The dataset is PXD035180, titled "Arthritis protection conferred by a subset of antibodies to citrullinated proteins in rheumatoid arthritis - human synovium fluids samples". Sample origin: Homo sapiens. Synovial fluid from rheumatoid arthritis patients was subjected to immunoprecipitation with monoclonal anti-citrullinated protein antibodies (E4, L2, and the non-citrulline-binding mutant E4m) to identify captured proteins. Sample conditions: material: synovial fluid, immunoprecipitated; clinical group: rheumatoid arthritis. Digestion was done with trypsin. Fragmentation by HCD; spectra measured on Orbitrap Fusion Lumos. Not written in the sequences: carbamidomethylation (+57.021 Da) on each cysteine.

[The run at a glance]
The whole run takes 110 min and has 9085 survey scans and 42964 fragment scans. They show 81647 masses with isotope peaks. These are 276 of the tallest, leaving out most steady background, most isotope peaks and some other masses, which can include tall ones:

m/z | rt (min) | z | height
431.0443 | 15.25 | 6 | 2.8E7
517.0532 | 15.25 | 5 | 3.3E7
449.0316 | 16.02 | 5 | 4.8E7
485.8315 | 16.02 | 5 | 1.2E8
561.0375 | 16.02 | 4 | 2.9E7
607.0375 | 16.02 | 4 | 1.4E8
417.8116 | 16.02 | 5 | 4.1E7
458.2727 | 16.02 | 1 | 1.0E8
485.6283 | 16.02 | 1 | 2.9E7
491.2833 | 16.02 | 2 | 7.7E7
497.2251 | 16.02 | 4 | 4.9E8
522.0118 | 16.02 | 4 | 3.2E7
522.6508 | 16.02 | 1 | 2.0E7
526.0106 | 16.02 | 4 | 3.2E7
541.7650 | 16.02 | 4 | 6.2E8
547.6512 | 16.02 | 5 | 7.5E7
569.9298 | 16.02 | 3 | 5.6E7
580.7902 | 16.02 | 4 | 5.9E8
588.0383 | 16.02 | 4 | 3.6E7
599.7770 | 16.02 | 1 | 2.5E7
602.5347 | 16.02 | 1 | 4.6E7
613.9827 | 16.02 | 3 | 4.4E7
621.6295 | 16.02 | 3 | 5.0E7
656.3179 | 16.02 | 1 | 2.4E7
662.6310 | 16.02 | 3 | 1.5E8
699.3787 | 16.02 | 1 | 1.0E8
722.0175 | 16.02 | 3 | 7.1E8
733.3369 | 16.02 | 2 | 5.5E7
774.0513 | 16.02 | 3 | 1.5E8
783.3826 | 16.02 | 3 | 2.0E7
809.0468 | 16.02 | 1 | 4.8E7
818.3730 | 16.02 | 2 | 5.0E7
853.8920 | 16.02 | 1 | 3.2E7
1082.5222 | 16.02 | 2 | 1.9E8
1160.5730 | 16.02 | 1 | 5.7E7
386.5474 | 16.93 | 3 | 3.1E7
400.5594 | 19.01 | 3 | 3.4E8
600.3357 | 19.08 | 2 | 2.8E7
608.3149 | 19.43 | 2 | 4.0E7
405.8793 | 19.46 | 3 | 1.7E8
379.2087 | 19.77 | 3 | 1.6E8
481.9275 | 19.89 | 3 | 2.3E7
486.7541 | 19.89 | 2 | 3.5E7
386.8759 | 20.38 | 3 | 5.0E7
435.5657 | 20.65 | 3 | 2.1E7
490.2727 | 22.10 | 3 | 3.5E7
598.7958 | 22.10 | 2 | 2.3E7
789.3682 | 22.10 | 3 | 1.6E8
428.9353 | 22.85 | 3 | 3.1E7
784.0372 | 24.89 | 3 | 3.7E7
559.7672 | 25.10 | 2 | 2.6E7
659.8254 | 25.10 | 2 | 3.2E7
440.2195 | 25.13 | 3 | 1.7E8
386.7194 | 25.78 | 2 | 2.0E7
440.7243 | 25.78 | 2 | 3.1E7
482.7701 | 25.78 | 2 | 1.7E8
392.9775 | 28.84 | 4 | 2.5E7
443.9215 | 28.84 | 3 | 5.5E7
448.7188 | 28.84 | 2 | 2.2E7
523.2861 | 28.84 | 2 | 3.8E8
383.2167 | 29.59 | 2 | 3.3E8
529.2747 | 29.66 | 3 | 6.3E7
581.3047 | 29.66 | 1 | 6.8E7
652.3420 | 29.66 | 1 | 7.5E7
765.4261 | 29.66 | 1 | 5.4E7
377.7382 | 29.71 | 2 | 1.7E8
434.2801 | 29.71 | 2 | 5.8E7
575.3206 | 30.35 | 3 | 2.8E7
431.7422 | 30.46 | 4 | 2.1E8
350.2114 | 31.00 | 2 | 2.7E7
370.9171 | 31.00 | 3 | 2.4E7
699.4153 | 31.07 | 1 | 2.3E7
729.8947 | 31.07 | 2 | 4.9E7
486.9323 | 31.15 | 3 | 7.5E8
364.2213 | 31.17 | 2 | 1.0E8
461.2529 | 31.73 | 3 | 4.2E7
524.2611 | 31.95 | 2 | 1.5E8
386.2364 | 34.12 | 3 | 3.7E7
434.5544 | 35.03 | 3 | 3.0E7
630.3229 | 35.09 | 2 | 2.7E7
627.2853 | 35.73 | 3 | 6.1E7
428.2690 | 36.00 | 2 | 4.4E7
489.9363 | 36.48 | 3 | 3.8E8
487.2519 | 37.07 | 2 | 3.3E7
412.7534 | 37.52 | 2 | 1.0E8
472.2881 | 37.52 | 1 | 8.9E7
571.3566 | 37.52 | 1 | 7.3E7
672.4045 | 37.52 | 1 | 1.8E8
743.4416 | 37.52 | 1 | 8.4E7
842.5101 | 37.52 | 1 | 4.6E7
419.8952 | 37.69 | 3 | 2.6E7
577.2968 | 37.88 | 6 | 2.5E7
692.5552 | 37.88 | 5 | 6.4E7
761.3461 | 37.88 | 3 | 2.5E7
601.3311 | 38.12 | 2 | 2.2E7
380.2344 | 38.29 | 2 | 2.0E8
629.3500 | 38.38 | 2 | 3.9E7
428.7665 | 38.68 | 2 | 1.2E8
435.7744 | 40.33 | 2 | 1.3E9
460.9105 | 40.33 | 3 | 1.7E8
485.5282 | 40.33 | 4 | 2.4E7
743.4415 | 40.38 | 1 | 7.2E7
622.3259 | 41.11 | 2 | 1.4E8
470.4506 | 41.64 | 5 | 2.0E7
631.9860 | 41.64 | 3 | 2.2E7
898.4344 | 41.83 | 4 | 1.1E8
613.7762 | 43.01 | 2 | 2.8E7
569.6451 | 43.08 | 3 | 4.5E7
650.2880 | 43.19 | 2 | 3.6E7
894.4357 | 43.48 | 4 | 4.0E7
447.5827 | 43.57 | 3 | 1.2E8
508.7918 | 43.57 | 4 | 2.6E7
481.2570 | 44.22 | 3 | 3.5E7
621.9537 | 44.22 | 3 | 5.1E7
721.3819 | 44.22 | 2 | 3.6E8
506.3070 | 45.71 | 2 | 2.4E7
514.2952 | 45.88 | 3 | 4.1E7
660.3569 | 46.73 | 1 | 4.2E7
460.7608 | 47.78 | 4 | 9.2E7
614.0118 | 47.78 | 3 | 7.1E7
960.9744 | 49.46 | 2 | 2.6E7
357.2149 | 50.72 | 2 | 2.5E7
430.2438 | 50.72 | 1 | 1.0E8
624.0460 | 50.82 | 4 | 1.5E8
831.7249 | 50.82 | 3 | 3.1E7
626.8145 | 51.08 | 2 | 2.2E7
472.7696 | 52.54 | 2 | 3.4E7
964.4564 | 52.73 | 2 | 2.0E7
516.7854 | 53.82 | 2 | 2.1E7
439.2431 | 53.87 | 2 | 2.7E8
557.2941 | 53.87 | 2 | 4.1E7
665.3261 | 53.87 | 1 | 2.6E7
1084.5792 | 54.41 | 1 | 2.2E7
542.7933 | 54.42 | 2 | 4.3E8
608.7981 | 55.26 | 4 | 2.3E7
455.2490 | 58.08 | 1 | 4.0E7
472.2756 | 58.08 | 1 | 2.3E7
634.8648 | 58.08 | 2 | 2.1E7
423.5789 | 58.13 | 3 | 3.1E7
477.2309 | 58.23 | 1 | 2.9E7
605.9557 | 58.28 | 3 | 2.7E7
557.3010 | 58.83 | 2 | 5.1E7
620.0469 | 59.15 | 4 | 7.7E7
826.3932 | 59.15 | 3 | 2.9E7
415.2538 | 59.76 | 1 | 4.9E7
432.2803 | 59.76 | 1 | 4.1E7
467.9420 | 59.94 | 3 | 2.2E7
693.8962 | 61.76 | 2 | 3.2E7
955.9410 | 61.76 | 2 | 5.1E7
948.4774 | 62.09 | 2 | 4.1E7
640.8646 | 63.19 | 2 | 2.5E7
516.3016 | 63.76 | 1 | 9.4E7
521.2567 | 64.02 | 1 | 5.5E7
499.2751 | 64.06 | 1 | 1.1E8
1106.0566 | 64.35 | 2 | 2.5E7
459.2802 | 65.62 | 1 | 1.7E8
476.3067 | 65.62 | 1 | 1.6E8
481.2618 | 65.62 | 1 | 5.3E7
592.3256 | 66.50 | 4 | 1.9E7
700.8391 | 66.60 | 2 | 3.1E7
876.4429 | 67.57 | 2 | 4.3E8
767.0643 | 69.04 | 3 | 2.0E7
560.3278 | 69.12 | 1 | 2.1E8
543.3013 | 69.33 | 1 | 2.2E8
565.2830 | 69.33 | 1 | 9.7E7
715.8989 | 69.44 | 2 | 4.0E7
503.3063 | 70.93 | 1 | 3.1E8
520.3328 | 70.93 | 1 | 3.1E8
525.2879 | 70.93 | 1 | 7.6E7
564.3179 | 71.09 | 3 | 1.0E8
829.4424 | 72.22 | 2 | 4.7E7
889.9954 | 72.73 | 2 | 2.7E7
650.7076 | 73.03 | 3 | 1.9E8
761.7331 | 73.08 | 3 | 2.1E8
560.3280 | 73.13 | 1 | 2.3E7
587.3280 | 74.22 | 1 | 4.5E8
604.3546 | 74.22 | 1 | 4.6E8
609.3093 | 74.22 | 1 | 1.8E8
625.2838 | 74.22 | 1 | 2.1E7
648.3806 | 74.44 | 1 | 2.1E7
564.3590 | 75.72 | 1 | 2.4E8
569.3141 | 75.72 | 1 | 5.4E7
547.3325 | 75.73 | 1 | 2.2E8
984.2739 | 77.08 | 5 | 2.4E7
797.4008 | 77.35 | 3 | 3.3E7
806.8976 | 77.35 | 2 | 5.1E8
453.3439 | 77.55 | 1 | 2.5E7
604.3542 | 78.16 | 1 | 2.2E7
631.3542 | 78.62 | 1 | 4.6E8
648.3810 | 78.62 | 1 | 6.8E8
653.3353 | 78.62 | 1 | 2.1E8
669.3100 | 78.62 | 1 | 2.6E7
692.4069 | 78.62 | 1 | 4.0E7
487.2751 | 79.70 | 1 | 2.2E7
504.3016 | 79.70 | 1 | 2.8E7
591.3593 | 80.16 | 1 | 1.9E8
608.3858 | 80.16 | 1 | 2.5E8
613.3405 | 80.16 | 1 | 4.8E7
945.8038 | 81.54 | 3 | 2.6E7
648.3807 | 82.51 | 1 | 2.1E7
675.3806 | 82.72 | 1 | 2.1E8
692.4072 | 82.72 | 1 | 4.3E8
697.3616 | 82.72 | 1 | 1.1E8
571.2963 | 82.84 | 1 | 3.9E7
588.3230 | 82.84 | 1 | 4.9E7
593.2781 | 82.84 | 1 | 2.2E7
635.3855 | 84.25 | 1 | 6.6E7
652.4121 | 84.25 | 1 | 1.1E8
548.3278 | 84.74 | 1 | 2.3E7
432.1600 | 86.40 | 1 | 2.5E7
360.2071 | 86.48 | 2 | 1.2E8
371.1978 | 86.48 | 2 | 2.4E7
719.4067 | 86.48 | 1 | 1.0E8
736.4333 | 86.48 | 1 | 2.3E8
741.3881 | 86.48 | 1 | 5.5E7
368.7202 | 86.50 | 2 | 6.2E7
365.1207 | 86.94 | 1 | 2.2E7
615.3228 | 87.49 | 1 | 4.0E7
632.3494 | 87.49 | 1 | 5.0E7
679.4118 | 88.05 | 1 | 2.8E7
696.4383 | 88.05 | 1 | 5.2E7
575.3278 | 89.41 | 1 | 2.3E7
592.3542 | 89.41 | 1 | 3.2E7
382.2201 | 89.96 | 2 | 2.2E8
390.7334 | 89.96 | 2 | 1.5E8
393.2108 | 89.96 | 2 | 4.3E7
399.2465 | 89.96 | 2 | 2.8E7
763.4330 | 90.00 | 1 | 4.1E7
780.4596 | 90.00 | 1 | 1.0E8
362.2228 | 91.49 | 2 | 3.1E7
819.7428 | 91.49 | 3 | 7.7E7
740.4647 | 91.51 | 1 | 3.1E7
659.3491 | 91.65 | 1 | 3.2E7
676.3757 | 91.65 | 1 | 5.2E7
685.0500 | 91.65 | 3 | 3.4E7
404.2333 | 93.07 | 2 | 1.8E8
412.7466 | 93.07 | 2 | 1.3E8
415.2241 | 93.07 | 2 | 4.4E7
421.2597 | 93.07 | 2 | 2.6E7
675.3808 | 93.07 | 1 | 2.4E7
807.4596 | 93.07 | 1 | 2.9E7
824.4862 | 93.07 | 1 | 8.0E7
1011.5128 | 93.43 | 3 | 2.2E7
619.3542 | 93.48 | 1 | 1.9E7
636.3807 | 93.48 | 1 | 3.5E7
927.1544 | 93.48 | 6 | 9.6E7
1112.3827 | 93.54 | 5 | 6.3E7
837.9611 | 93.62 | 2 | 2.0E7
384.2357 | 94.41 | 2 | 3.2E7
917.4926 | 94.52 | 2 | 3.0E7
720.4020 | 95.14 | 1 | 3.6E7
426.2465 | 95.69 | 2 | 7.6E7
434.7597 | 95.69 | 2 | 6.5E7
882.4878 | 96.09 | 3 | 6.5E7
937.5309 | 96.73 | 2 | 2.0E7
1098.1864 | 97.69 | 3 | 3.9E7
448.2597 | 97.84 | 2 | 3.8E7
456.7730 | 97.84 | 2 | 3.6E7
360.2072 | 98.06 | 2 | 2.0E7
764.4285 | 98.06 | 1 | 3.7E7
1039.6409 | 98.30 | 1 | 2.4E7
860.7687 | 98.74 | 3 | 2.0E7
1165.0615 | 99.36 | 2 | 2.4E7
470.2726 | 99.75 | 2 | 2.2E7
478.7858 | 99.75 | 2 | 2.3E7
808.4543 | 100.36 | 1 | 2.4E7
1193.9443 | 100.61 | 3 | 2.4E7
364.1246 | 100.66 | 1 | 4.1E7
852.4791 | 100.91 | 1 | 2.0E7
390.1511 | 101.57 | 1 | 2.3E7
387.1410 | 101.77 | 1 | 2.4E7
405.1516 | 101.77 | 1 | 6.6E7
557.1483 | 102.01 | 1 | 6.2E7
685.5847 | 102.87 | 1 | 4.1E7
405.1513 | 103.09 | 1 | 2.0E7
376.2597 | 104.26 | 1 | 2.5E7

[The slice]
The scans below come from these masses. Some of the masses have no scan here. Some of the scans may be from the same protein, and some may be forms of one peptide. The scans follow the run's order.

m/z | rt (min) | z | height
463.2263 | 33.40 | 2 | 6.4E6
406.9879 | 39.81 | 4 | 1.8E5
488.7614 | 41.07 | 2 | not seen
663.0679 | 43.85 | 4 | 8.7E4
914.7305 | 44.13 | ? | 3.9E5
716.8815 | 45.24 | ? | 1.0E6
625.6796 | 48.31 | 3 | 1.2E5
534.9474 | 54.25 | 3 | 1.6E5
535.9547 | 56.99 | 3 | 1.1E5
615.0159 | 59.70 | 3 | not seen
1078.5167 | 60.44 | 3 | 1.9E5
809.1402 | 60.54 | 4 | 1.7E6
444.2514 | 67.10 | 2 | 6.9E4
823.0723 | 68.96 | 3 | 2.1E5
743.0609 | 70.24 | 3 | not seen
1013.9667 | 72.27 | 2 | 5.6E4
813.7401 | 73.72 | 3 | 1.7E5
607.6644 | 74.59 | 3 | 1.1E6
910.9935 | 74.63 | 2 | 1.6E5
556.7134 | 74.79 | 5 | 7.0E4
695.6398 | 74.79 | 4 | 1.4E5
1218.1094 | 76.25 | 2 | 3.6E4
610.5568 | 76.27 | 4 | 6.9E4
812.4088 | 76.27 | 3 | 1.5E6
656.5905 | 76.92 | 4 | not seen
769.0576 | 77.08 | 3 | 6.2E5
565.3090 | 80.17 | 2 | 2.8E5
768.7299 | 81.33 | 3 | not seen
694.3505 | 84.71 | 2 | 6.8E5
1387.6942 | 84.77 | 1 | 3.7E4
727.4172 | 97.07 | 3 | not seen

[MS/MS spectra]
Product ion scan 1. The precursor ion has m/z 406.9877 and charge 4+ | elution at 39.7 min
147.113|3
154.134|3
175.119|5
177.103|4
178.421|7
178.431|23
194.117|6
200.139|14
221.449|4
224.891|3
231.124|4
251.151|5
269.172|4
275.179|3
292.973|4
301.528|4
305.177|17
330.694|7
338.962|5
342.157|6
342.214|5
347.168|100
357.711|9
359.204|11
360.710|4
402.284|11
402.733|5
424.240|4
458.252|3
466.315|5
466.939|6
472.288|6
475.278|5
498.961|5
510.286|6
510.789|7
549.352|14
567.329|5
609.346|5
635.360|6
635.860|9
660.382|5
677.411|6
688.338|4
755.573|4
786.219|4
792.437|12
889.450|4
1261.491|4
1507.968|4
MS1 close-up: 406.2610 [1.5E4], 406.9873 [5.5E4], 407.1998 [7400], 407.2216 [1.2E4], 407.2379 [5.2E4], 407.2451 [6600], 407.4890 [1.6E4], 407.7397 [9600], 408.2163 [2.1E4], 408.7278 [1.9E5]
Top candidate: NLKHINIDQFVRK
Probability correct: 0.99
Competing matches: none close
Protein: Apolipoprotein B-100 (APOB, P04114)
Peak labels: 147.11 is y1; 200.14 is a2; 275.18 is y4 2+; 330.69 is y5-NH3 2+; 360.71 is b6 2+; 402.28 is y3; 402.73 is p-NH3 4+; 475.28 is b4-H2O; 510.29 is y8 2+; 510.79 is y8 2+ M+1; 549.35 is y4; 635.36 is y10 2+; 635.86 is y10 2+ M+1; 660.38 is y5-NH3; 677.41 is y5; 792.44 is y6

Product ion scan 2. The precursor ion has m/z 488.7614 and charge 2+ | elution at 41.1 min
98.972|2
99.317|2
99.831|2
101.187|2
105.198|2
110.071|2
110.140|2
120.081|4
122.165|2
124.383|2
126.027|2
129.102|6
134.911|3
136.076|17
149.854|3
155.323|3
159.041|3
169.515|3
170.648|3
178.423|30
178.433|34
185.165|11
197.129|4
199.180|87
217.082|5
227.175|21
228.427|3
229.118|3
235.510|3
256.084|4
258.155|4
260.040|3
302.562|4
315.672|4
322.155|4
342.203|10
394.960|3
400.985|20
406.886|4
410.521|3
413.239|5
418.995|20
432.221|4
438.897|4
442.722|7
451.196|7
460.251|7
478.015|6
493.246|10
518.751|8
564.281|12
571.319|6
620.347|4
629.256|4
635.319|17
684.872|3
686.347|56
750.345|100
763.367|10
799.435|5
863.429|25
Top candidate: IIDALEM(ox)R
Probability correct: 0.99
Competing matches: none close
Protein: Apolipoprotein B-100 (APOB, P04114)
Peak labels: 199.18 is a2; 227.18 is b2; 229.12 is ID internal; 258.16 is y2-CH4SO; 322.16 is y2; 342.20 is b3; 413.24 is b4; 432.22 is y7 2+; 451.20 is y3; 564.28 is y4; 571.32 is y5-CH4SO; 635.32 is y5; 686.35 is y6-CH4SO; 750.35 is y6; 799.44 is y7-CH4SO; 863.43 is y7

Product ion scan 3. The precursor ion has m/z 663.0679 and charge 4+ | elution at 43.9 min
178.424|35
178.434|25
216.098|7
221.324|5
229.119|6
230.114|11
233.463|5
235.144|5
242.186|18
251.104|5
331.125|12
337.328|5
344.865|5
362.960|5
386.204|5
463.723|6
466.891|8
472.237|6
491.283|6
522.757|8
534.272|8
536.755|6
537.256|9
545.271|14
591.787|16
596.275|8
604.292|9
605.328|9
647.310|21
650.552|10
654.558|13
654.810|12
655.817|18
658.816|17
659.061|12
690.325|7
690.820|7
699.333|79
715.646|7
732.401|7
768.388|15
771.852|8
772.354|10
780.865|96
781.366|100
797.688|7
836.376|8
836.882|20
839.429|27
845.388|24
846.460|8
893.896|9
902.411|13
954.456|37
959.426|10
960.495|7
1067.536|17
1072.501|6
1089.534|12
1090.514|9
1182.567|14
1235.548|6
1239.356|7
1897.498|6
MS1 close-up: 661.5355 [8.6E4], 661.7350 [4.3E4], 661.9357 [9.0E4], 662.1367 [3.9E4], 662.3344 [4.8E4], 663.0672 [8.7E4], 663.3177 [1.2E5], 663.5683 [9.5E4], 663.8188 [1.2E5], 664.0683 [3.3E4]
Top candidate: LKTQFNNNEYSQDLDAYNTKDK
Probability correct: 0.99
Competing matches: none close
Protein: Apolipoprotein B-100 (APOB, P04114)
Peak labels: 216.10 is SQ internal; 229.12 is DL internal; 230.11 is TQ internal; 242.19 is b2; 251.10 is YS internal; 331.13 is SQD internal; 472.24 is b8-NH3 2+; 491.28 is y4; 534.27 is y9 2+; 536.76 is b9-NH3 2+; 545.27 is b9 2+; 591.79 is y10 2+; 605.33 is y5; 647.31 is y11-NH3 2+; 655.82 is y11 2+; 658.82 is p-NH3 4+; 659.06 is p-NH3 4+ M+1; 690.33 is y12-H2O 2+; 690.82 is y12-NH3 2+; 699.33 is y12 2+; 732.40 is b6; 768.39 is y6; 771.85 is y13-H2O 2+; 772.35 is y13-NH3 2+; 780.87 is y13 2+; 781.37 is y13 2+ M+1; 836.38 is y14-H2O 2+; 836.88 is y14-NH3 2+; 839.43 is y7; 845.39 is y14 2+; 846.46 is b7; 893.90 is y15-NH3 2+; 902.41 is y15 2+; 954.46 is y8; 959.43 is y16 2+; 960.50 is b8; 1067.54 is y9; 1072.50 is b9-NH3; 1089.53 is b9; 1182.57 is y10

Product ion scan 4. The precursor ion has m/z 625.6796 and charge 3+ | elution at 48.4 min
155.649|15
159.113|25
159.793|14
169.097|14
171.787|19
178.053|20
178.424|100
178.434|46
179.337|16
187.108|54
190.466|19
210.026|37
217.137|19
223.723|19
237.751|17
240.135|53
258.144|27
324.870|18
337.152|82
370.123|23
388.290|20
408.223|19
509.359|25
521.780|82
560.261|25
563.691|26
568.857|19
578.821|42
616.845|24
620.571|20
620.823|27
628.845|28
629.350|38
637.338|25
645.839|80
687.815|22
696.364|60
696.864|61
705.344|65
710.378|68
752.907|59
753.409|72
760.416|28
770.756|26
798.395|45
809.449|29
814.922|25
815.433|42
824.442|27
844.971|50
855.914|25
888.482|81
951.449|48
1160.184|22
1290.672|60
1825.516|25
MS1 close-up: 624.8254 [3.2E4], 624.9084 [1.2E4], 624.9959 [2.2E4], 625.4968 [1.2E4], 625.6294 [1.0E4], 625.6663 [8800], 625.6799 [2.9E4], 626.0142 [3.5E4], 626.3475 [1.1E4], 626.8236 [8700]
Top candidate: VSALLTPAEQTGTW(diox)KLK
Probability correct: 0.35
Competing matches: none close
Protein: Apolipoprotein B-100 (APOB, P04114), if the peptide is right
Peak labels: 159.11 is a2; 169.10 is b2-H2O; 187.11 is b2; 240.14 is b3-H2O; 258.14 is b3; 388.29 is y3; 645.84 is y11 2+; 696.36 is y12 2+; 696.86 is y12 2+ M+1; 752.91 is y13 2+; 753.41 is y13 2+ M+1; 809.45 is y14 2+; 844.97 is y15 2+; 888.48 is y16 2+; 1290.67 is y11

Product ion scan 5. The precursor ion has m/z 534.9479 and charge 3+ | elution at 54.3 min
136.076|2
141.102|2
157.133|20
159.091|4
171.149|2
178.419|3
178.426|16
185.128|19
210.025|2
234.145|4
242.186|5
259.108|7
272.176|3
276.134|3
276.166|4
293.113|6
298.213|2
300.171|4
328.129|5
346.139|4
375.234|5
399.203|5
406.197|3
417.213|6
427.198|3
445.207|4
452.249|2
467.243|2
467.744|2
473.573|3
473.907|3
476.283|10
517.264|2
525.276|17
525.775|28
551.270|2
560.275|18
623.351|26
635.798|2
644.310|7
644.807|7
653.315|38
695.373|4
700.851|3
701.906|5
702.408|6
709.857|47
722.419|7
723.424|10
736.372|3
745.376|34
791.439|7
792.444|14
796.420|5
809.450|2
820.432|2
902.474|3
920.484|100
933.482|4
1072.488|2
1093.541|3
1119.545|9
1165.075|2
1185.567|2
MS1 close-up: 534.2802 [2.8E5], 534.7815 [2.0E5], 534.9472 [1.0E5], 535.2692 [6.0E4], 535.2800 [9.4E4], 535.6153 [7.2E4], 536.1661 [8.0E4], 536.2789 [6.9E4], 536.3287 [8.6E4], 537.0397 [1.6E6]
Top candidate: LALWGEHTGQLYSK
Probability correct: 0.99
Competing matches: none close
Protein: Apolipoprotein B-100 (APOB, P04114)
Peak labels: 136.08 is immonium Y; 157.13 is a2; 159.09 is immonium W; 185.13 is b2; 234.15 is y2; 272.18 is LW-CO internal; 298.21 is b3; 300.17 is LW internal; 467.24 is y8 2+; 473.57 is y12 3+; 473.91 is y12 3+ M+1; 551.27 is y10-H2O 2+; 560.28 is y10 2+; 644.31 is y11-H2O 2+; 644.81 is y11-NH3 2+; 653.32 is y11 2+; 695.37 is y6; 700.85 is y12-H2O 2+; 709.86 is y12 2+; 736.37 is y13-H2O 2+; 745.38 is y13 2+; 796.42 is y7; 933.48 is y8; 1093.54 is b10; 1119.55 is y10

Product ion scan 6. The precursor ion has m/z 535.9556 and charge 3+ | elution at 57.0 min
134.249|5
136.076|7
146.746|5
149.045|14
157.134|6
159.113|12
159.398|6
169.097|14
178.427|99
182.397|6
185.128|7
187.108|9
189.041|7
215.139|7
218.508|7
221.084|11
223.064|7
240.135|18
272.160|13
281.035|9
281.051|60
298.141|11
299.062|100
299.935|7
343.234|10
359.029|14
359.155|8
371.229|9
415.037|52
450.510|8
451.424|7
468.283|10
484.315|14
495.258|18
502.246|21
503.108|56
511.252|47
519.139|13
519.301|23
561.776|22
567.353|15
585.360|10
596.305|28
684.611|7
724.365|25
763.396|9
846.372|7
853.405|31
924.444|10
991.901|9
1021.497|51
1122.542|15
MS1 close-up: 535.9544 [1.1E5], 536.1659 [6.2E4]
Top candidate: VSALLTPAEQTGTW(kyn)K
Probability correct: 0.75
Competing matches: none close
Protein: Apolipoprotein B-100 (APOB, P04114), if the peptide is right
Peak labels: 159.11 is a2; 169.10 is y2 2+; 187.11 is b2; 240.14 is b3-H2O; 272.16 is SAL internal; 298.14 is PAE internal; 343.23 is a4; 359.16 is EQT internal; 371.23 is b4; 484.32 is b5; 495.26 is y4; 502.25 is y9-H2O 2+; 511.25 is y9 2+; 561.78 is y10 2+; 567.35 is b6-H2O; 585.36 is b6; 596.31 is y5; 724.37 is y6; 853.41 is y7; 924.44 is y8; 1021.50 is y9; 1122.54 is y10

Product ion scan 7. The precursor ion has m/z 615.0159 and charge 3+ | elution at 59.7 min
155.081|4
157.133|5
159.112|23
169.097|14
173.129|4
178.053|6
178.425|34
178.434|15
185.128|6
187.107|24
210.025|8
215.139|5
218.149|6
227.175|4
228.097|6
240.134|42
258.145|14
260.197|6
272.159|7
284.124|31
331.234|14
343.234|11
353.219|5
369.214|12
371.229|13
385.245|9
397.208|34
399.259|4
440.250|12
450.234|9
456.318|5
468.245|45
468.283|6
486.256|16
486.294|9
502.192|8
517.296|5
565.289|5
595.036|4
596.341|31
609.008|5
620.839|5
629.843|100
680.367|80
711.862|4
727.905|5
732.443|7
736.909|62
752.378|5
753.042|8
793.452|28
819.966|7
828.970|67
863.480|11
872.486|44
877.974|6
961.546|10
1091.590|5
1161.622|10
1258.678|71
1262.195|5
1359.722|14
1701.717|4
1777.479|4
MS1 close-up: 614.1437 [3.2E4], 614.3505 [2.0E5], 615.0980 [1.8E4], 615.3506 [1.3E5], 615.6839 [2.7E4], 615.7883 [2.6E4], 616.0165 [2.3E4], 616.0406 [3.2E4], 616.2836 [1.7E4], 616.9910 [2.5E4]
Top candidate: VSALLTPAEQTGTWKLK
Probability correct: 0.99
Competing matches: none close
Protein: Apolipoprotein B-100 (APOB, P04114)
Peak labels: 157.13 is AL-CO internal; 159.11 is a2; 169.10 is b2-H2O; 185.13 is AL internal; 187.11 is b2; 215.14 is LT internal; 227.18 is LL internal; 240.13 is b3-H2O; 258.15 is b3; 260.20 is y2; 272.16 is SAL internal; 343.23 is a4; 353.22 is b4-H2O; 371.23 is b4; 385.25 is SALL internal; 399.26 is ALLT internal; 609.01 is p-H2O 3+; 620.84 is y11-H2O 2+; 629.84 is y11 2+; 680.37 is y12 2+; 727.91 is y13-H2O 2+; 732.44 is y6; 736.91 is y13 2+; 793.45 is y14 2+; 819.97 is y15-H2O 2+; 828.97 is y15 2+; 863.48 is y16-H2O 2+; 872.49 is y16 2+; 961.55 is y8; 1161.62 is y10; 1258.68 is y11; 1359.72 is y12

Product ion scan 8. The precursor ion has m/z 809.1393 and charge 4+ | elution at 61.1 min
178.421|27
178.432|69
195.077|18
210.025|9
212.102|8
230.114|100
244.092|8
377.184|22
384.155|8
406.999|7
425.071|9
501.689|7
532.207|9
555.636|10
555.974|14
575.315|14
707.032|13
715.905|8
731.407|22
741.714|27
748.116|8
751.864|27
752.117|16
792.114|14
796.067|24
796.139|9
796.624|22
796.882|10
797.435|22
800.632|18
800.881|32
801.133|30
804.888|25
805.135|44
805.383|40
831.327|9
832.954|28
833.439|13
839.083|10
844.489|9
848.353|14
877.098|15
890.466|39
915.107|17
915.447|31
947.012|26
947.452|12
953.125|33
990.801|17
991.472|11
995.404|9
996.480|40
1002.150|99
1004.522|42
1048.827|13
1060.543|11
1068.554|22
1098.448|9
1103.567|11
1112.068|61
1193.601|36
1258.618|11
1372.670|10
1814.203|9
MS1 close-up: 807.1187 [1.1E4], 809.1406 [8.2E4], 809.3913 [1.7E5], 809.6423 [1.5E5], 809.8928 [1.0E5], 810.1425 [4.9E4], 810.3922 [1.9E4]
Top candidate: TQFNNNEYSQDLDAYNTKDKIGVELTGR
Probability correct: 0.99
Competing matches: none close
Protein: Apolipoprotein B-100 (APOB, P04114)
Peak labels: 212.10 is b2-H2O; 230.11 is b2; 244.09 is NE internal; 377.18 is b3; 555.64 is y15 3+; 555.97 is y15 3+ M+1; 575.32 is y5; 715.91 is y13 2+; 731.41 is y7; 741.71 is y20 3+; 751.86 is y26 4+; 752.12 is y26 4+ M+1; 796.07 is y21 3+; 797.44 is y14 2+; 804.89 is p-NH3 4+; 805.14 is p-NH3 4+ M+1; 805.38 is p-NH3 4+ M+2; 831.33 is b7-NH3; 832.95 is y15 2+; 839.08 is y22 3+; 844.49 is y8; 848.35 is b7; 877.10 is y23 3+; 890.47 is y16 2+; 915.11 is y24 3+; 915.45 is y24 3+ M+1; 947.01 is y17 2+; 953.13 is y25 3+; 1002.15 is y26 3+; 1004.52 is y18 2+; 1068.55 is y19 2+; 1098.45 is b9; 1112.07 is y20 2+; 1193.60 is y21 2+

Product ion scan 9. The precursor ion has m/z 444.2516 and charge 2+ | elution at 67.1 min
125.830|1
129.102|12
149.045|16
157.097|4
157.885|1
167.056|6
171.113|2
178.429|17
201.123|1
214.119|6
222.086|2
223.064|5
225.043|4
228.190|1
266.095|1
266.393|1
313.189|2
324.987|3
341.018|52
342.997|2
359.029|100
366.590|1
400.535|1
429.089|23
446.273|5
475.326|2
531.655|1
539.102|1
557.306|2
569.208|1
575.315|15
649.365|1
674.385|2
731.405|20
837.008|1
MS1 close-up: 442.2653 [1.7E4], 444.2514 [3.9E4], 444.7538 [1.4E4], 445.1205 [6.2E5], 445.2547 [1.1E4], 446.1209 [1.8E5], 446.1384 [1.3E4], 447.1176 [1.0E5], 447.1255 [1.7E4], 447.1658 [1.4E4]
Top candidate: (carb)-IGVELTGR
Probability correct: 0.85
Competing matches: none close
Protein: Apolipoprotein B-100 (APOB, P04114)
Peak labels: 129.10 is a1; 157.10 is b1; 214.12 is b2; 313.19 is b3; 446.27 is y4; 557.31 is y5-H2O; 575.32 is y5; 674.39 is y6; 731.41 is y7

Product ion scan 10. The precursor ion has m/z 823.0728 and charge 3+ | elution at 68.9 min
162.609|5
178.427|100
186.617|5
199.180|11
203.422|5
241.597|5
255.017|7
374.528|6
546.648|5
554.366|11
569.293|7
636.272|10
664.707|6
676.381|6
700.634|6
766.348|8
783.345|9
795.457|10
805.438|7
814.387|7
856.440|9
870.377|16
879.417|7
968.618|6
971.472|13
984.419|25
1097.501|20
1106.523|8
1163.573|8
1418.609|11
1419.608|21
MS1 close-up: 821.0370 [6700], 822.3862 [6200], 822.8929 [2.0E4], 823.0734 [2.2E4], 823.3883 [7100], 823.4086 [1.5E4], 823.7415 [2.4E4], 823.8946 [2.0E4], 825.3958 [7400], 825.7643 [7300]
Top candidate: AALGKLPQQANDYLNSFNW(diox)ER
Probability correct: 0.35
Competing matches: none close
Protein: Apolipoprotein B-100 (APOB, P04114), if the peptide is right
Peak labels: 554.37 is b6; 636.27 is y4; 783.35 is y5; 870.38 is y6; 984.42 is y7; 1097.50 is y8; 1106.52 is y18 2+

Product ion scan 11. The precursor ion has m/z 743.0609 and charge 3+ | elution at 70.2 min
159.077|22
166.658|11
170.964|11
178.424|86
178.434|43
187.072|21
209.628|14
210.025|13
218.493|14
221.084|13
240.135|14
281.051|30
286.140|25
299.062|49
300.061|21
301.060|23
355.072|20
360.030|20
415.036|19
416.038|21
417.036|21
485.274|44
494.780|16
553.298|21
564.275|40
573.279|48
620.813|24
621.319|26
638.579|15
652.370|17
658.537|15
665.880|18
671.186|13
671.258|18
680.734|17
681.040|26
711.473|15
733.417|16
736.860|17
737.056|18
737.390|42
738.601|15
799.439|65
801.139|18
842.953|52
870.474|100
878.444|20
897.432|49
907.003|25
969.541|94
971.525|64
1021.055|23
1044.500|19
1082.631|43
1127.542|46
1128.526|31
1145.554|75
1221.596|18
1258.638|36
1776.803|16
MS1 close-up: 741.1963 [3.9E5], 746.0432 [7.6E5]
Top candidate: DAVEKPQEFTIVAFVKYDK
Probability correct: 0.99
Competing matches: none close
Protein: Apolipoprotein B-100 (APOB, P04114)
Peak labels: 159.08 is a2; 187.07 is b2; 286.14 is b3; 485.27 is y8 2+; 553.30 is y4; 564.28 is b10-H2O 2+; 573.28 is b10 2+; 620.81 is b11-H2O 2+; 621.32 is b11-H2O 2+ M+1; 652.37 is y5; 665.88 is y11 2+; 681.04 is y17 3+; 737.06 is p-H2O 3+; 737.39 is p-NH3 3+; 799.44 is y6; 842.95 is y14 2+; 870.47 is y7; 897.43 is b8; 907.00 is y15 2+; 969.54 is y8; 971.53 is y16 2+; 1021.06 is y17 2+; 1044.50 is b9; 1082.63 is y9; 1127.54 is b10-H2O; 1128.53 is b10-NH3; 1145.55 is b10; 1258.64 is b11

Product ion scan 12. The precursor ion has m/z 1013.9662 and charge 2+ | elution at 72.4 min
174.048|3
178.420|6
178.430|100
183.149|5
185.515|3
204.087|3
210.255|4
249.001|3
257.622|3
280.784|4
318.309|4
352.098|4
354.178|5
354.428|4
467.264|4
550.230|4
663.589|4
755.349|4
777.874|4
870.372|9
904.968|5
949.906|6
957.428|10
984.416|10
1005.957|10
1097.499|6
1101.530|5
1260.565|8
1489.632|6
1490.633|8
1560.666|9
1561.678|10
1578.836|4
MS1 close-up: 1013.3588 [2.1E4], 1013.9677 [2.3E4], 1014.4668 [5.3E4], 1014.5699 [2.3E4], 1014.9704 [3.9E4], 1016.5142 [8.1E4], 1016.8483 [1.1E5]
Top candidate: LPQQANDYLNSFNW(diox)ER
Probability correct: 0.35
Competing matches: none close
Protein: Apolipoprotein B-100 (APOB, P04114), if the peptide is right
Peak labels: 183.15 is a2; 354.18 is PQQ internal; 467.26 is b4; 870.37 is y6; 957.43 is y15 2+; 984.42 is y7; 1097.50 is y8; 1260.57 is y9; 1489.63 is y11; 1490.63 is y11 M+1; 1560.67 is y12; 1561.68 is y12 M+1

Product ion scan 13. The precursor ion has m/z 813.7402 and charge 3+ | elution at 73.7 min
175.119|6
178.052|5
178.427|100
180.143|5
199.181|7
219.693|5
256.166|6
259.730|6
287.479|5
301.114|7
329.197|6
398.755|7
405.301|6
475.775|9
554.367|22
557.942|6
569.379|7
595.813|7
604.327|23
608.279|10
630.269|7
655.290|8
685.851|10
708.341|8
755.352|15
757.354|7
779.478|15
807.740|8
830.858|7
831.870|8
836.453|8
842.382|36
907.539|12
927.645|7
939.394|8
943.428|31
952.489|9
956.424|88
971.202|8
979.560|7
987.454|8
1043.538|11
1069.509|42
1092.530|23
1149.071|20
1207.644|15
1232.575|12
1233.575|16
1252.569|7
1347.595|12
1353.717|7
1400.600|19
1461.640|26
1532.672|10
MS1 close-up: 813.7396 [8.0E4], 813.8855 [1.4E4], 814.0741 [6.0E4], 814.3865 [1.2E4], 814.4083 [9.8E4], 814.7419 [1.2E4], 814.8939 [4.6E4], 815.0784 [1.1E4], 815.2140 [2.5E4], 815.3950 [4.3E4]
Top candidate: AALGKLPQQANDYLNSFNW(kyn)ER
Probability correct: 0.85
Competing matches: none close
Protein: Apolipoprotein B-100 (APOB, P04114)
Peak labels: 175.12 is y1; 256.17 is b3; 301.11 is AND internal; 554.37 is b6; 595.81 is b12-NH3 2+; 604.33 is b12 2+; 608.28 is y4; 685.85 is b13 2+; 755.35 is y5; 779.48 is b8; 807.74 is p-H2O 3+; 842.38 is y6; 907.54 is b9; 939.39 is y7-NH3; 943.43 is y15 2+; 956.42 is y7; 1069.51 is y8; 1092.53 is y18 2+; 1149.07 is y19 2+; 1207.64 is b12; 1232.58 is y9; 1233.58 is y9 M+1; 1347.60 is y10; 1461.64 is y11; 1532.67 is y12

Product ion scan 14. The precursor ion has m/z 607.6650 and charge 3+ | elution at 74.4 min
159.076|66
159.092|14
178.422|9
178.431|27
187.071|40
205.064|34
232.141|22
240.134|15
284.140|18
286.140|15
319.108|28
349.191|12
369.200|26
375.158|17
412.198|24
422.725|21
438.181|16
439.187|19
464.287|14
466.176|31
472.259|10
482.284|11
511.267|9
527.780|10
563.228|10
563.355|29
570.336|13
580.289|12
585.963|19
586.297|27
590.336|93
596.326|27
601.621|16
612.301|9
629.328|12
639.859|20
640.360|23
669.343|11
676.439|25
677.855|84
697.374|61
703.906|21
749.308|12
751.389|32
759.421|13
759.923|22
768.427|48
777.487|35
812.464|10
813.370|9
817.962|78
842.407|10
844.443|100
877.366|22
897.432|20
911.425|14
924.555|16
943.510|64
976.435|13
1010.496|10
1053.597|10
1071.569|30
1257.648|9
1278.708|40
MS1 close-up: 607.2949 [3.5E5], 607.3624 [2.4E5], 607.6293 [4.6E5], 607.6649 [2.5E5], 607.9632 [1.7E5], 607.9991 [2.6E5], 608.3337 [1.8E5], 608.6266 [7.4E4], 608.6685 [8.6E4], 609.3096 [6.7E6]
Against scan 11, the neutral mass is about 406.19 Da lighter. Recurring here: scan 11's b2, b3 and b8. Shifted by that mass, divided by the ion's charge: that scan's y7 to 464.29 (y4 here), y8 to 563.36 (y5 here), y9 to 676.44 (y6 here), y14 2+ to 639.86 (y11 2+ here), y15 2+ to 703.91 (y12 2+ here).
Top candidate: DAVEKPQEFTIVAFVK
Probability correct: 0.99
Competing matches: none close
Protein: Apolipoprotein B-100 (APOB, P04114)
Peak labels: 159.08 is a2; 187.07 is b2; 286.14 is b3; 464.29 is y4; 563.36 is y5; 639.86 is y11 2+; 640.36 is y11 2+ M+1; 676.44 is y6; 703.91 is y12 2+; 759.42 is y13-H2O 2+; 759.92 is y13-H2O 2+ M+1; 768.43 is y13 2+; 777.49 is y7; 817.96 is y14 2+; 897.43 is b8; 924.56 is y8; 1053.60 is y9; 1278.71 is y11
Another precursor seems to contribute: M(ox)GNFPWQVFTNIHGR (3+), giving 205.06 is b2; 232.14 is y2; 319.11 is b3; 369.20 is y3; 466.18 is b4; 482.28 is y4; 563.23 is b5; 596.33 is y5; 697.37 is y6; 749.31 is b6; 844.44 is y7; 877.37 is b7; 943.51 is y8; 976.44 is b8; 1071.57 is y9; 1257.65 is y10

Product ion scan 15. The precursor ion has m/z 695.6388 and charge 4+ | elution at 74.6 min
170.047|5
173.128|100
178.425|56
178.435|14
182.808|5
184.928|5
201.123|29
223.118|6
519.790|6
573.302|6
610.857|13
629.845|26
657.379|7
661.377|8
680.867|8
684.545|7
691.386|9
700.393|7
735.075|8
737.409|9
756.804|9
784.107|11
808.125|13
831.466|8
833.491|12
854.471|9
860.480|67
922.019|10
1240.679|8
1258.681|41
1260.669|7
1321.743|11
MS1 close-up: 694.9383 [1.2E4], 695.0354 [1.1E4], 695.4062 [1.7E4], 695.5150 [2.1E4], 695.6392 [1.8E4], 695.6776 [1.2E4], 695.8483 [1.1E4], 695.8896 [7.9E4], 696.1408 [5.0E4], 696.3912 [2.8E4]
Top candidate: SISAALEHKVSALLTPAEQTGTWKLK
Probability correct: 0.90
Competing matches: none close
Protein: Apolipoprotein B-100 (APOB, P04114)
Peak labels: 173.13 is a2; 201.12 is b2; 629.85 is y11 2+; 691.39 is p-NH3 4+; 784.11 is y21 3+; 831.47 is y23 3+; 833.49 is y7; 860.48 is y24 3+; 922.02 is y17 2+; 1240.68 is y11-H2O; 1258.68 is y11; 1260.67 is b24 2+

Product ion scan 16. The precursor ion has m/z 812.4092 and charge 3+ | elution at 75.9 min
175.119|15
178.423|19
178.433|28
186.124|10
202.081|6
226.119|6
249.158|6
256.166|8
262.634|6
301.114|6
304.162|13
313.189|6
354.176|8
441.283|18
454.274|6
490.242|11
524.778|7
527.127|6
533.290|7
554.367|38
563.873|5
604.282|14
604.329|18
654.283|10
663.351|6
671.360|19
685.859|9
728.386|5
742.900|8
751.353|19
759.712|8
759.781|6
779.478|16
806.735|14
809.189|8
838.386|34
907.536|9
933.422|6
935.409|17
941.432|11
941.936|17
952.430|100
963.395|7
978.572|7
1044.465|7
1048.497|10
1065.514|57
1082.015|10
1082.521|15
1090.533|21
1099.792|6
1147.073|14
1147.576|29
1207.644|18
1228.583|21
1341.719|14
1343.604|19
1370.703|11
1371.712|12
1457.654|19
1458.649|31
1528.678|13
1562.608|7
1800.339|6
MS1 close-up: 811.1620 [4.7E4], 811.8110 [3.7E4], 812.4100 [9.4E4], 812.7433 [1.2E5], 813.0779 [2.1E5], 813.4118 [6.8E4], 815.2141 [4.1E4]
Relative to scan 13, this peptide measures about 3.99 Da lighter. Recurring here: scan 13's b3, b6, b8, b9, b12, b12 2+, b13 2+ and y1. Moved by the same mass: scan 13's y4 to 604.28, y5 to 751.35, y6 to 838.39, y7 to 952.43, y8 to 1065.51.
Top candidate: AALGKLPQQANDYLNSFNWER
Probability correct: 0.99
Competing matches: none close
Protein: Apolipoprotein B-100 (APOB, P04114)
Peak labels: 175.12 is y1; 186.12 is GK internal; 202.08 is NS internal; 226.12 is PQ internal; 256.17 is b3; 301.11 is AND internal; 304.16 is y2; 313.19 is b4; 354.18 is PQQ internal; 441.28 is b5; 454.27 is b9 2+; 490.24 is y3; 554.37 is b6; 604.28 is y4; 604.33 is b12 2+; 654.28 is PQQAND internal; 685.86 is b13 2+; 751.35 is y5; 779.48 is b8; 806.74 is p-NH3 3+; 838.39 is y6; 907.54 is b9; 935.41 is y7-NH3; 941.43 is y15 2+; 941.94 is y15 2+ M+1; 952.43 is y7; 978.57 is b10; 1065.51 is y8; 1082.02 is y18-NH3 2+; 1082.52 is y18-NH3 2+ M+1; 1090.53 is y18 2+; 1147.07 is y19 2+; 1147.58 is y19 2+ M+1; 1207.64 is b12; 1228.58 is y9; 1343.60 is y10; 1370.70 is b13; 1371.71 is b13 M+1; 1457.65 is y11; 1458.65 is y11 M+1; 1528.68 is y12

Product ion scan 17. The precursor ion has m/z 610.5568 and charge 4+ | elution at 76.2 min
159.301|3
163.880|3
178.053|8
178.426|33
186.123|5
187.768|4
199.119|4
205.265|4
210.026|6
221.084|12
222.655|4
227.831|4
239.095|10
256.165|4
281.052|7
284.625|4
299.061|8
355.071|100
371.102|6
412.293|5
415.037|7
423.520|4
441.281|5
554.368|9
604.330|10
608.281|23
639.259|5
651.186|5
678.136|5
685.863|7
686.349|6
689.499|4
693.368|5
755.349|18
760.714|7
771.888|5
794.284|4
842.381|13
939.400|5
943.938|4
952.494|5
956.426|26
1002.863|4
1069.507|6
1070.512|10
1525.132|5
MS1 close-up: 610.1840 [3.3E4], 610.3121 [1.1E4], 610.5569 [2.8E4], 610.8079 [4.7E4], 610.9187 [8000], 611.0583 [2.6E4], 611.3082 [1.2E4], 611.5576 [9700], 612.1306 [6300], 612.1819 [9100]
Top candidate: AALGKLPQQANDYLNSFNW(kyn)ER
Probability correct: 0.35
Competing matches: none close
Protein: Apolipoprotein B-100 (APOB, P04114), if the peptide is right
Peak labels: 256.17 is b3; 412.29 is LGKL internal; 441.28 is b5; 554.37 is b6; 604.33 is b12 2+; 608.28 is y4; 685.86 is b13 2+; 755.35 is y5; 842.38 is y6; 939.40 is y7-NH3; 956.43 is y7; 1069.51 is y8

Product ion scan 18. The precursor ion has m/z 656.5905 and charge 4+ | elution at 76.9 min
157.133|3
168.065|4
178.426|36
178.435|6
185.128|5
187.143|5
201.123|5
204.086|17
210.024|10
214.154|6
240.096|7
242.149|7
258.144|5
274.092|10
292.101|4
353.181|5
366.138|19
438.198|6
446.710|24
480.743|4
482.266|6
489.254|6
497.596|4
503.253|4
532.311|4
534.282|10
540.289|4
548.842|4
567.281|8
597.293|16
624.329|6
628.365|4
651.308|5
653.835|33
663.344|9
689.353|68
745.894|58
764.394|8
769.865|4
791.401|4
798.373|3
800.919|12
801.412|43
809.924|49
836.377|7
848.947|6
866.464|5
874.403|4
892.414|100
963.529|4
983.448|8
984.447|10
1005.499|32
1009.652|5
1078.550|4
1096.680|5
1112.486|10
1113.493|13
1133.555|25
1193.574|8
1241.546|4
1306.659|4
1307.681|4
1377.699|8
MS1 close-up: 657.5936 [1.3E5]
Top candidate: YRITENDIQIALDDAKINFNEK
Probability correct: 0.99
Competing matches: none close
Protein: Apolipoprotein B-100 (APOB, P04114)
Peak labels: 157.13 is IA-CO internal; 185.13 is IA internal; 214.15 is IQ-CO internal; 242.15 is IQ internal; 258.14 is y2-H2O; 438.20 is b7-NH3 2+; 446.71 is b7 2+; 482.27 is y8 2+; 497.60 is y13 3+; 503.25 is b8 2+; 540.29 is y14 3+; 567.28 is b9 2+; 597.29 is y10 2+; 651.31 is y5; 653.84 is y11 2+; 663.34 is b5; 689.35 is y12 2+; 745.89 is y13 2+; 764.39 is y6; 800.92 is y14-H2O 2+; 801.41 is y14-NH3 2+; 809.92 is y14 2+; 866.46 is y15 2+; 874.40 is b7-H2O; 892.41 is b7; 963.53 is y8; 1005.50 is b8; 1078.55 is y9; 1133.56 is b9; 1193.57 is y10; 1306.66 is y11; 1377.70 is y12

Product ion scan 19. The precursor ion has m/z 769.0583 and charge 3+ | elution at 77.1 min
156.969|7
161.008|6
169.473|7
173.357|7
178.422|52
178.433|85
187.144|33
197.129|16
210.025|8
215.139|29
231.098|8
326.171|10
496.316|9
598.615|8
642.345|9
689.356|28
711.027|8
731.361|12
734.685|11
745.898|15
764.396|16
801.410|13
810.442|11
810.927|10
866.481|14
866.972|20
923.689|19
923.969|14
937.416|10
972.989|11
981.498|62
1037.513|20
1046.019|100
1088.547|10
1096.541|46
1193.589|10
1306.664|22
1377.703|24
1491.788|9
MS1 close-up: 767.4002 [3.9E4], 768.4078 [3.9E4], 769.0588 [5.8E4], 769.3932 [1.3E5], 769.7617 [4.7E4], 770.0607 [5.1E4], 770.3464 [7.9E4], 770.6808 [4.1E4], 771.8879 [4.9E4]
Relative to scan 18, this peptide measures about 318.18 Da lighter. Shared peaks include that scan's y6, y10, y11, y12, y12 2+ and y13 2+.
Top candidate: ITEN(deam)DIQIALDDAKINFNEK
Probability correct: 0.90
Competing matches: ITENDIQ(deam)IALDDAKINFNEK (0.10)
Same sequence; the site is what is uncertain.
Protein: Apolipoprotein B-100 (APOB, P04114)
Peak labels (best match): 187.14 is a2; 197.13 is b2-H2O; 215.14 is b2; 231.10 is TE internal; 326.17 is b3-H2O; 689.36 is y12 2+; 731.36 is y19 3+; 745.90 is y13 2+; 764.40 is y6; 801.41 is y14-NH3 2+; 972.99 is y17-NH3 2+; 981.50 is y17 2+; 1037.51 is y18-NH3 2+; 1046.02 is y18 2+; 1096.54 is y19 2+; 1193.59 is y10; 1306.66 is y11; 1377.70 is y12

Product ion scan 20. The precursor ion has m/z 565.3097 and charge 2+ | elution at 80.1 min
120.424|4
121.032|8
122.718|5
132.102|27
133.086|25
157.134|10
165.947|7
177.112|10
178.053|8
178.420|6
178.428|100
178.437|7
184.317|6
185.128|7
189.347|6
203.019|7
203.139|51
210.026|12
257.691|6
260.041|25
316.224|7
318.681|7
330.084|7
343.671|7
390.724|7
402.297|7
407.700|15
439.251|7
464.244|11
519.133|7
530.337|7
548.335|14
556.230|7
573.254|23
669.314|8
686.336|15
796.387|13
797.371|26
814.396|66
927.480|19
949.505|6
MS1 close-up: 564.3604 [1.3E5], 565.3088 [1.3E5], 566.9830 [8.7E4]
Top candidate: ITENDIQIAL
Probability correct: 0.99
Competing matches: none close
Protein: Apolipoprotein B-100 (APOB, P04114)
Peak labels: 132.10 is y1; 185.13 is y2-H2O; 203.14 is y2; 316.22 is y3; 556.23 is b5-NH3; 573.25 is b5; 669.31 is b6-NH3; 686.34 is b6; 796.39 is b7-H2O; 797.37 is b7-NH3; 814.40 is b7; 927.48 is b8

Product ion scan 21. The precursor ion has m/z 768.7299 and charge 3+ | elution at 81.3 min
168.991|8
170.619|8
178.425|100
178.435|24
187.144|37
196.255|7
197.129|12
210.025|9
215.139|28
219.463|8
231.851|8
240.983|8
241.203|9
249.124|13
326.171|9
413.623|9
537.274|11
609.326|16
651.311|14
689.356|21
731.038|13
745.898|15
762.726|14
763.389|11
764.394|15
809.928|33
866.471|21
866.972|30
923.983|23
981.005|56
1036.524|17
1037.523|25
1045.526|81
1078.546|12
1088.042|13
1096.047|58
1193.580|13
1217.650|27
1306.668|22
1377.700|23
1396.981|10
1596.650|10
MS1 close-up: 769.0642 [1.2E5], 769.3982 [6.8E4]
Relative to scan 19, the neutral mass is about 0.99 Da lighter. Recurring here: scan 19's b2, y6, y10, y11, y12, y12 2+ and y13 2+. Moved by the same mass, divided by the ion's charge: scan 19's y17 2+ to 981.01, y18 2+ to 1045.53, y19 2+ to 1096.05, y19 3+ to 731.04.
Top candidate: ITENDIQIALDDAKINFNEK
Probability correct: 0.99
Competing matches: none close
Protein: Apolipoprotein B-100 (APOB, P04114)
Peak labels: 187.14 is a2; 197.13 is b2-H2O; 215.14 is b2; 326.17 is b3-H2O; 651.31 is y5; 689.36 is y12 2+; 731.04 is y19 3+; 745.90 is y13 2+; 762.73 is p-H2O 3+; 764.39 is y6; 809.93 is y14 2+; 866.47 is y15 2+; 866.97 is y15 2+ M+1; 923.98 is y16 2+; 981.01 is y17 2+; 1036.52 is y18-H2O 2+; 1045.53 is y18 2+; 1078.55 is y9; 1096.05 is y19 2+; 1193.58 is y10; 1306.67 is y11; 1377.70 is y12

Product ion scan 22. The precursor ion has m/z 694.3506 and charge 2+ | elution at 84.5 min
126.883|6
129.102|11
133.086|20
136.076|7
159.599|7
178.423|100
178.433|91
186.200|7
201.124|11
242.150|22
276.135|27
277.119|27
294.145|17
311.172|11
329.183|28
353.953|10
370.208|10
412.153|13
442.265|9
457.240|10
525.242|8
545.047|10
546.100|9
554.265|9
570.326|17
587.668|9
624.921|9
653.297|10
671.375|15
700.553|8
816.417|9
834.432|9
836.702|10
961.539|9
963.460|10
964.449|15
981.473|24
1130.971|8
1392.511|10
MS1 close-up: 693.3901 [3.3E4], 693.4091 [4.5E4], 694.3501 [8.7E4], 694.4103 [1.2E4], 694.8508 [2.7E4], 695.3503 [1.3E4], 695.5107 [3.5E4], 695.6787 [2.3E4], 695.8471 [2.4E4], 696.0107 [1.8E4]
Top candidate: LSQLQTYM(ox)IQF
Probability correct: 0.99
Competing matches: none close
Protein: Apolipoprotein B-100 (APOB, P04114)
Peak labels: 136.08 is immonium Y; 201.12 is b2; 276.14 is y2-H2O; 277.12 is y2-NH3; 294.15 is y2; 311.17 is b3-H2O; 329.18 is b3; 370.21 is QLQ internal; 412.15 is TYM(ox) internal; 442.27 is b4; 457.24 is SQLQ internal; 525.24 is TYM(ox)I internal; 554.27 is y4; 570.33 is b5; 671.38 is b6; 816.42 is b7-H2O; 834.43 is b7; 963.46 is b8-H2O; 964.45 is b8-NH3; 981.47 is b8

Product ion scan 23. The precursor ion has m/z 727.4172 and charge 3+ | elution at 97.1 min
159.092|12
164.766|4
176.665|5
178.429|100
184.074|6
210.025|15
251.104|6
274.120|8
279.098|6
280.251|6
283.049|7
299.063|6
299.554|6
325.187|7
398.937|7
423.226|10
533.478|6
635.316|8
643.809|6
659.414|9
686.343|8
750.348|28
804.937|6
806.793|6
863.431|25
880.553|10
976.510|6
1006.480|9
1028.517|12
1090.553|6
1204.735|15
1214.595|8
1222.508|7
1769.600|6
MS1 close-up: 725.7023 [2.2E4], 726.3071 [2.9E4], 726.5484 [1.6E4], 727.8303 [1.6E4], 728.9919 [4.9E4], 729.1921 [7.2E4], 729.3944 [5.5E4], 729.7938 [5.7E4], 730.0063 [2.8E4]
Compared with scan 2, the neutral mass is about 1203.72 Da heavier. The peaks in common include scan 2's y5, y6 and y7.
Top candidate: KVPLLLSEPINIIDALEM(ox)R
Probability correct: 0.90
Competing matches: none close
Protein: Apolipoprotein B-100 (APOB, P04114)
Peak labels: 325.19 is PIN internal; 635.32 is y5; 659.41 is b12 2+; 750.35 is y6; 863.43 is y7; 880.55 is b8; 976.51 is y8; 1090.55 is y9; 1204.74 is b11

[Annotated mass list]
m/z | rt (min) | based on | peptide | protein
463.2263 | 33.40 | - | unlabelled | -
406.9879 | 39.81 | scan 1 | NLKHINIDQFVRK | APOB
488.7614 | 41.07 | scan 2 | IIDALEM(ox)R | APOB
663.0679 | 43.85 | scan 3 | LKTQFNNNEYSQDLDAYNTKDK | APOB
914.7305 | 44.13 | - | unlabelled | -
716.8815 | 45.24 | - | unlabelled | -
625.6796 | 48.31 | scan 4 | VSALLTPAEQTGTW(diox)KLK (only a guess) | APOB, if the peptide is right
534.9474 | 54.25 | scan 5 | LALWGEHTGQLYSK | APOB
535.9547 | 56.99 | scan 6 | VSALLTPAEQTGTW(kyn)K (uncertain) | APOB, if the peptide is right
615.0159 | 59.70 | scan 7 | VSALLTPAEQTGTWKLK | APOB
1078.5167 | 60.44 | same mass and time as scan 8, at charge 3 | TQFNNNEYSQDLDAYNTKDKIGVELTGR | APOB
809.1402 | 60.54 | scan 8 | TQFNNNEYSQDLDAYNTKDKIGVELTGR | APOB
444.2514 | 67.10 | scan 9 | (carb)-IGVELTGR | APOB
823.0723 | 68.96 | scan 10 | AALGKLPQQANDYLNSFNW(diox)ER (only a guess) | APOB, if the peptide is right
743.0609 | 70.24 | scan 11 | DAVEKPQEFTIVAFVKYDK | APOB
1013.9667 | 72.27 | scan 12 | LPQQANDYLNSFNW(diox)ER (only a guess) | APOB, if the peptide is right
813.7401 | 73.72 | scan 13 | AALGKLPQQANDYLNSFNW(kyn)ER | APOB
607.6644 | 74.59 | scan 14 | DAVEKPQEFTIVAFVK | APOB
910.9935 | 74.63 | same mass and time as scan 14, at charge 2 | DAVEKPQEFTIVAFVK | APOB
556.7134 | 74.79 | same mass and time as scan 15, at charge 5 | SISAALEHKVSALLTPAEQTGTWKLK | APOB
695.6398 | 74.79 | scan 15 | SISAALEHKVSALLTPAEQTGTWKLK | APOB
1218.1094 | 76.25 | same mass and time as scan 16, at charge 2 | AALGKLPQQANDYLNSFNWER | APOB
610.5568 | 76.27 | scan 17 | AALGKLPQQANDYLNSFNW(kyn)ER (only a guess) | APOB, if the peptide is right
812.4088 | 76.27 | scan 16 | AALGKLPQQANDYLNSFNWER | APOB
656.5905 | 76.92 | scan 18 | YRITENDIQIALDDAKINFNEK | APOB
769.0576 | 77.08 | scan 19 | ITEN(deam)DIQIALDDAKINFNEK (site uncertain) | APOB
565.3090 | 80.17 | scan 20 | ITENDIQIAL | APOB
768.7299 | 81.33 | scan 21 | ITENDIQIALDDAKINFNEK | APOB
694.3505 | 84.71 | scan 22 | LSQLQTYM(ox)IQF | APOB
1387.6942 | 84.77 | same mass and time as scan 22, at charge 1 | LSQLQTYM(ox)IQF | APOB
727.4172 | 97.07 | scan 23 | KVPLLLSEPINIIDALEM(ox)R | APOB

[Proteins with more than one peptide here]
- Scans 1, 2, 3, 5, 7, 8, 9, 11, 13, 14, 15, 16, 18, 19, 20, 21, 22 and 23: 16 peptides of Apolipoprotein B-100 (APOB, P04114). These scans cover residues 1917-1930, 1959-2012, 2025-2062, 2098-2110, 2113-2133 and 2149-2181 of its 4563 residues. Scans 4, 6, 10, 12 and 17 may belong here too.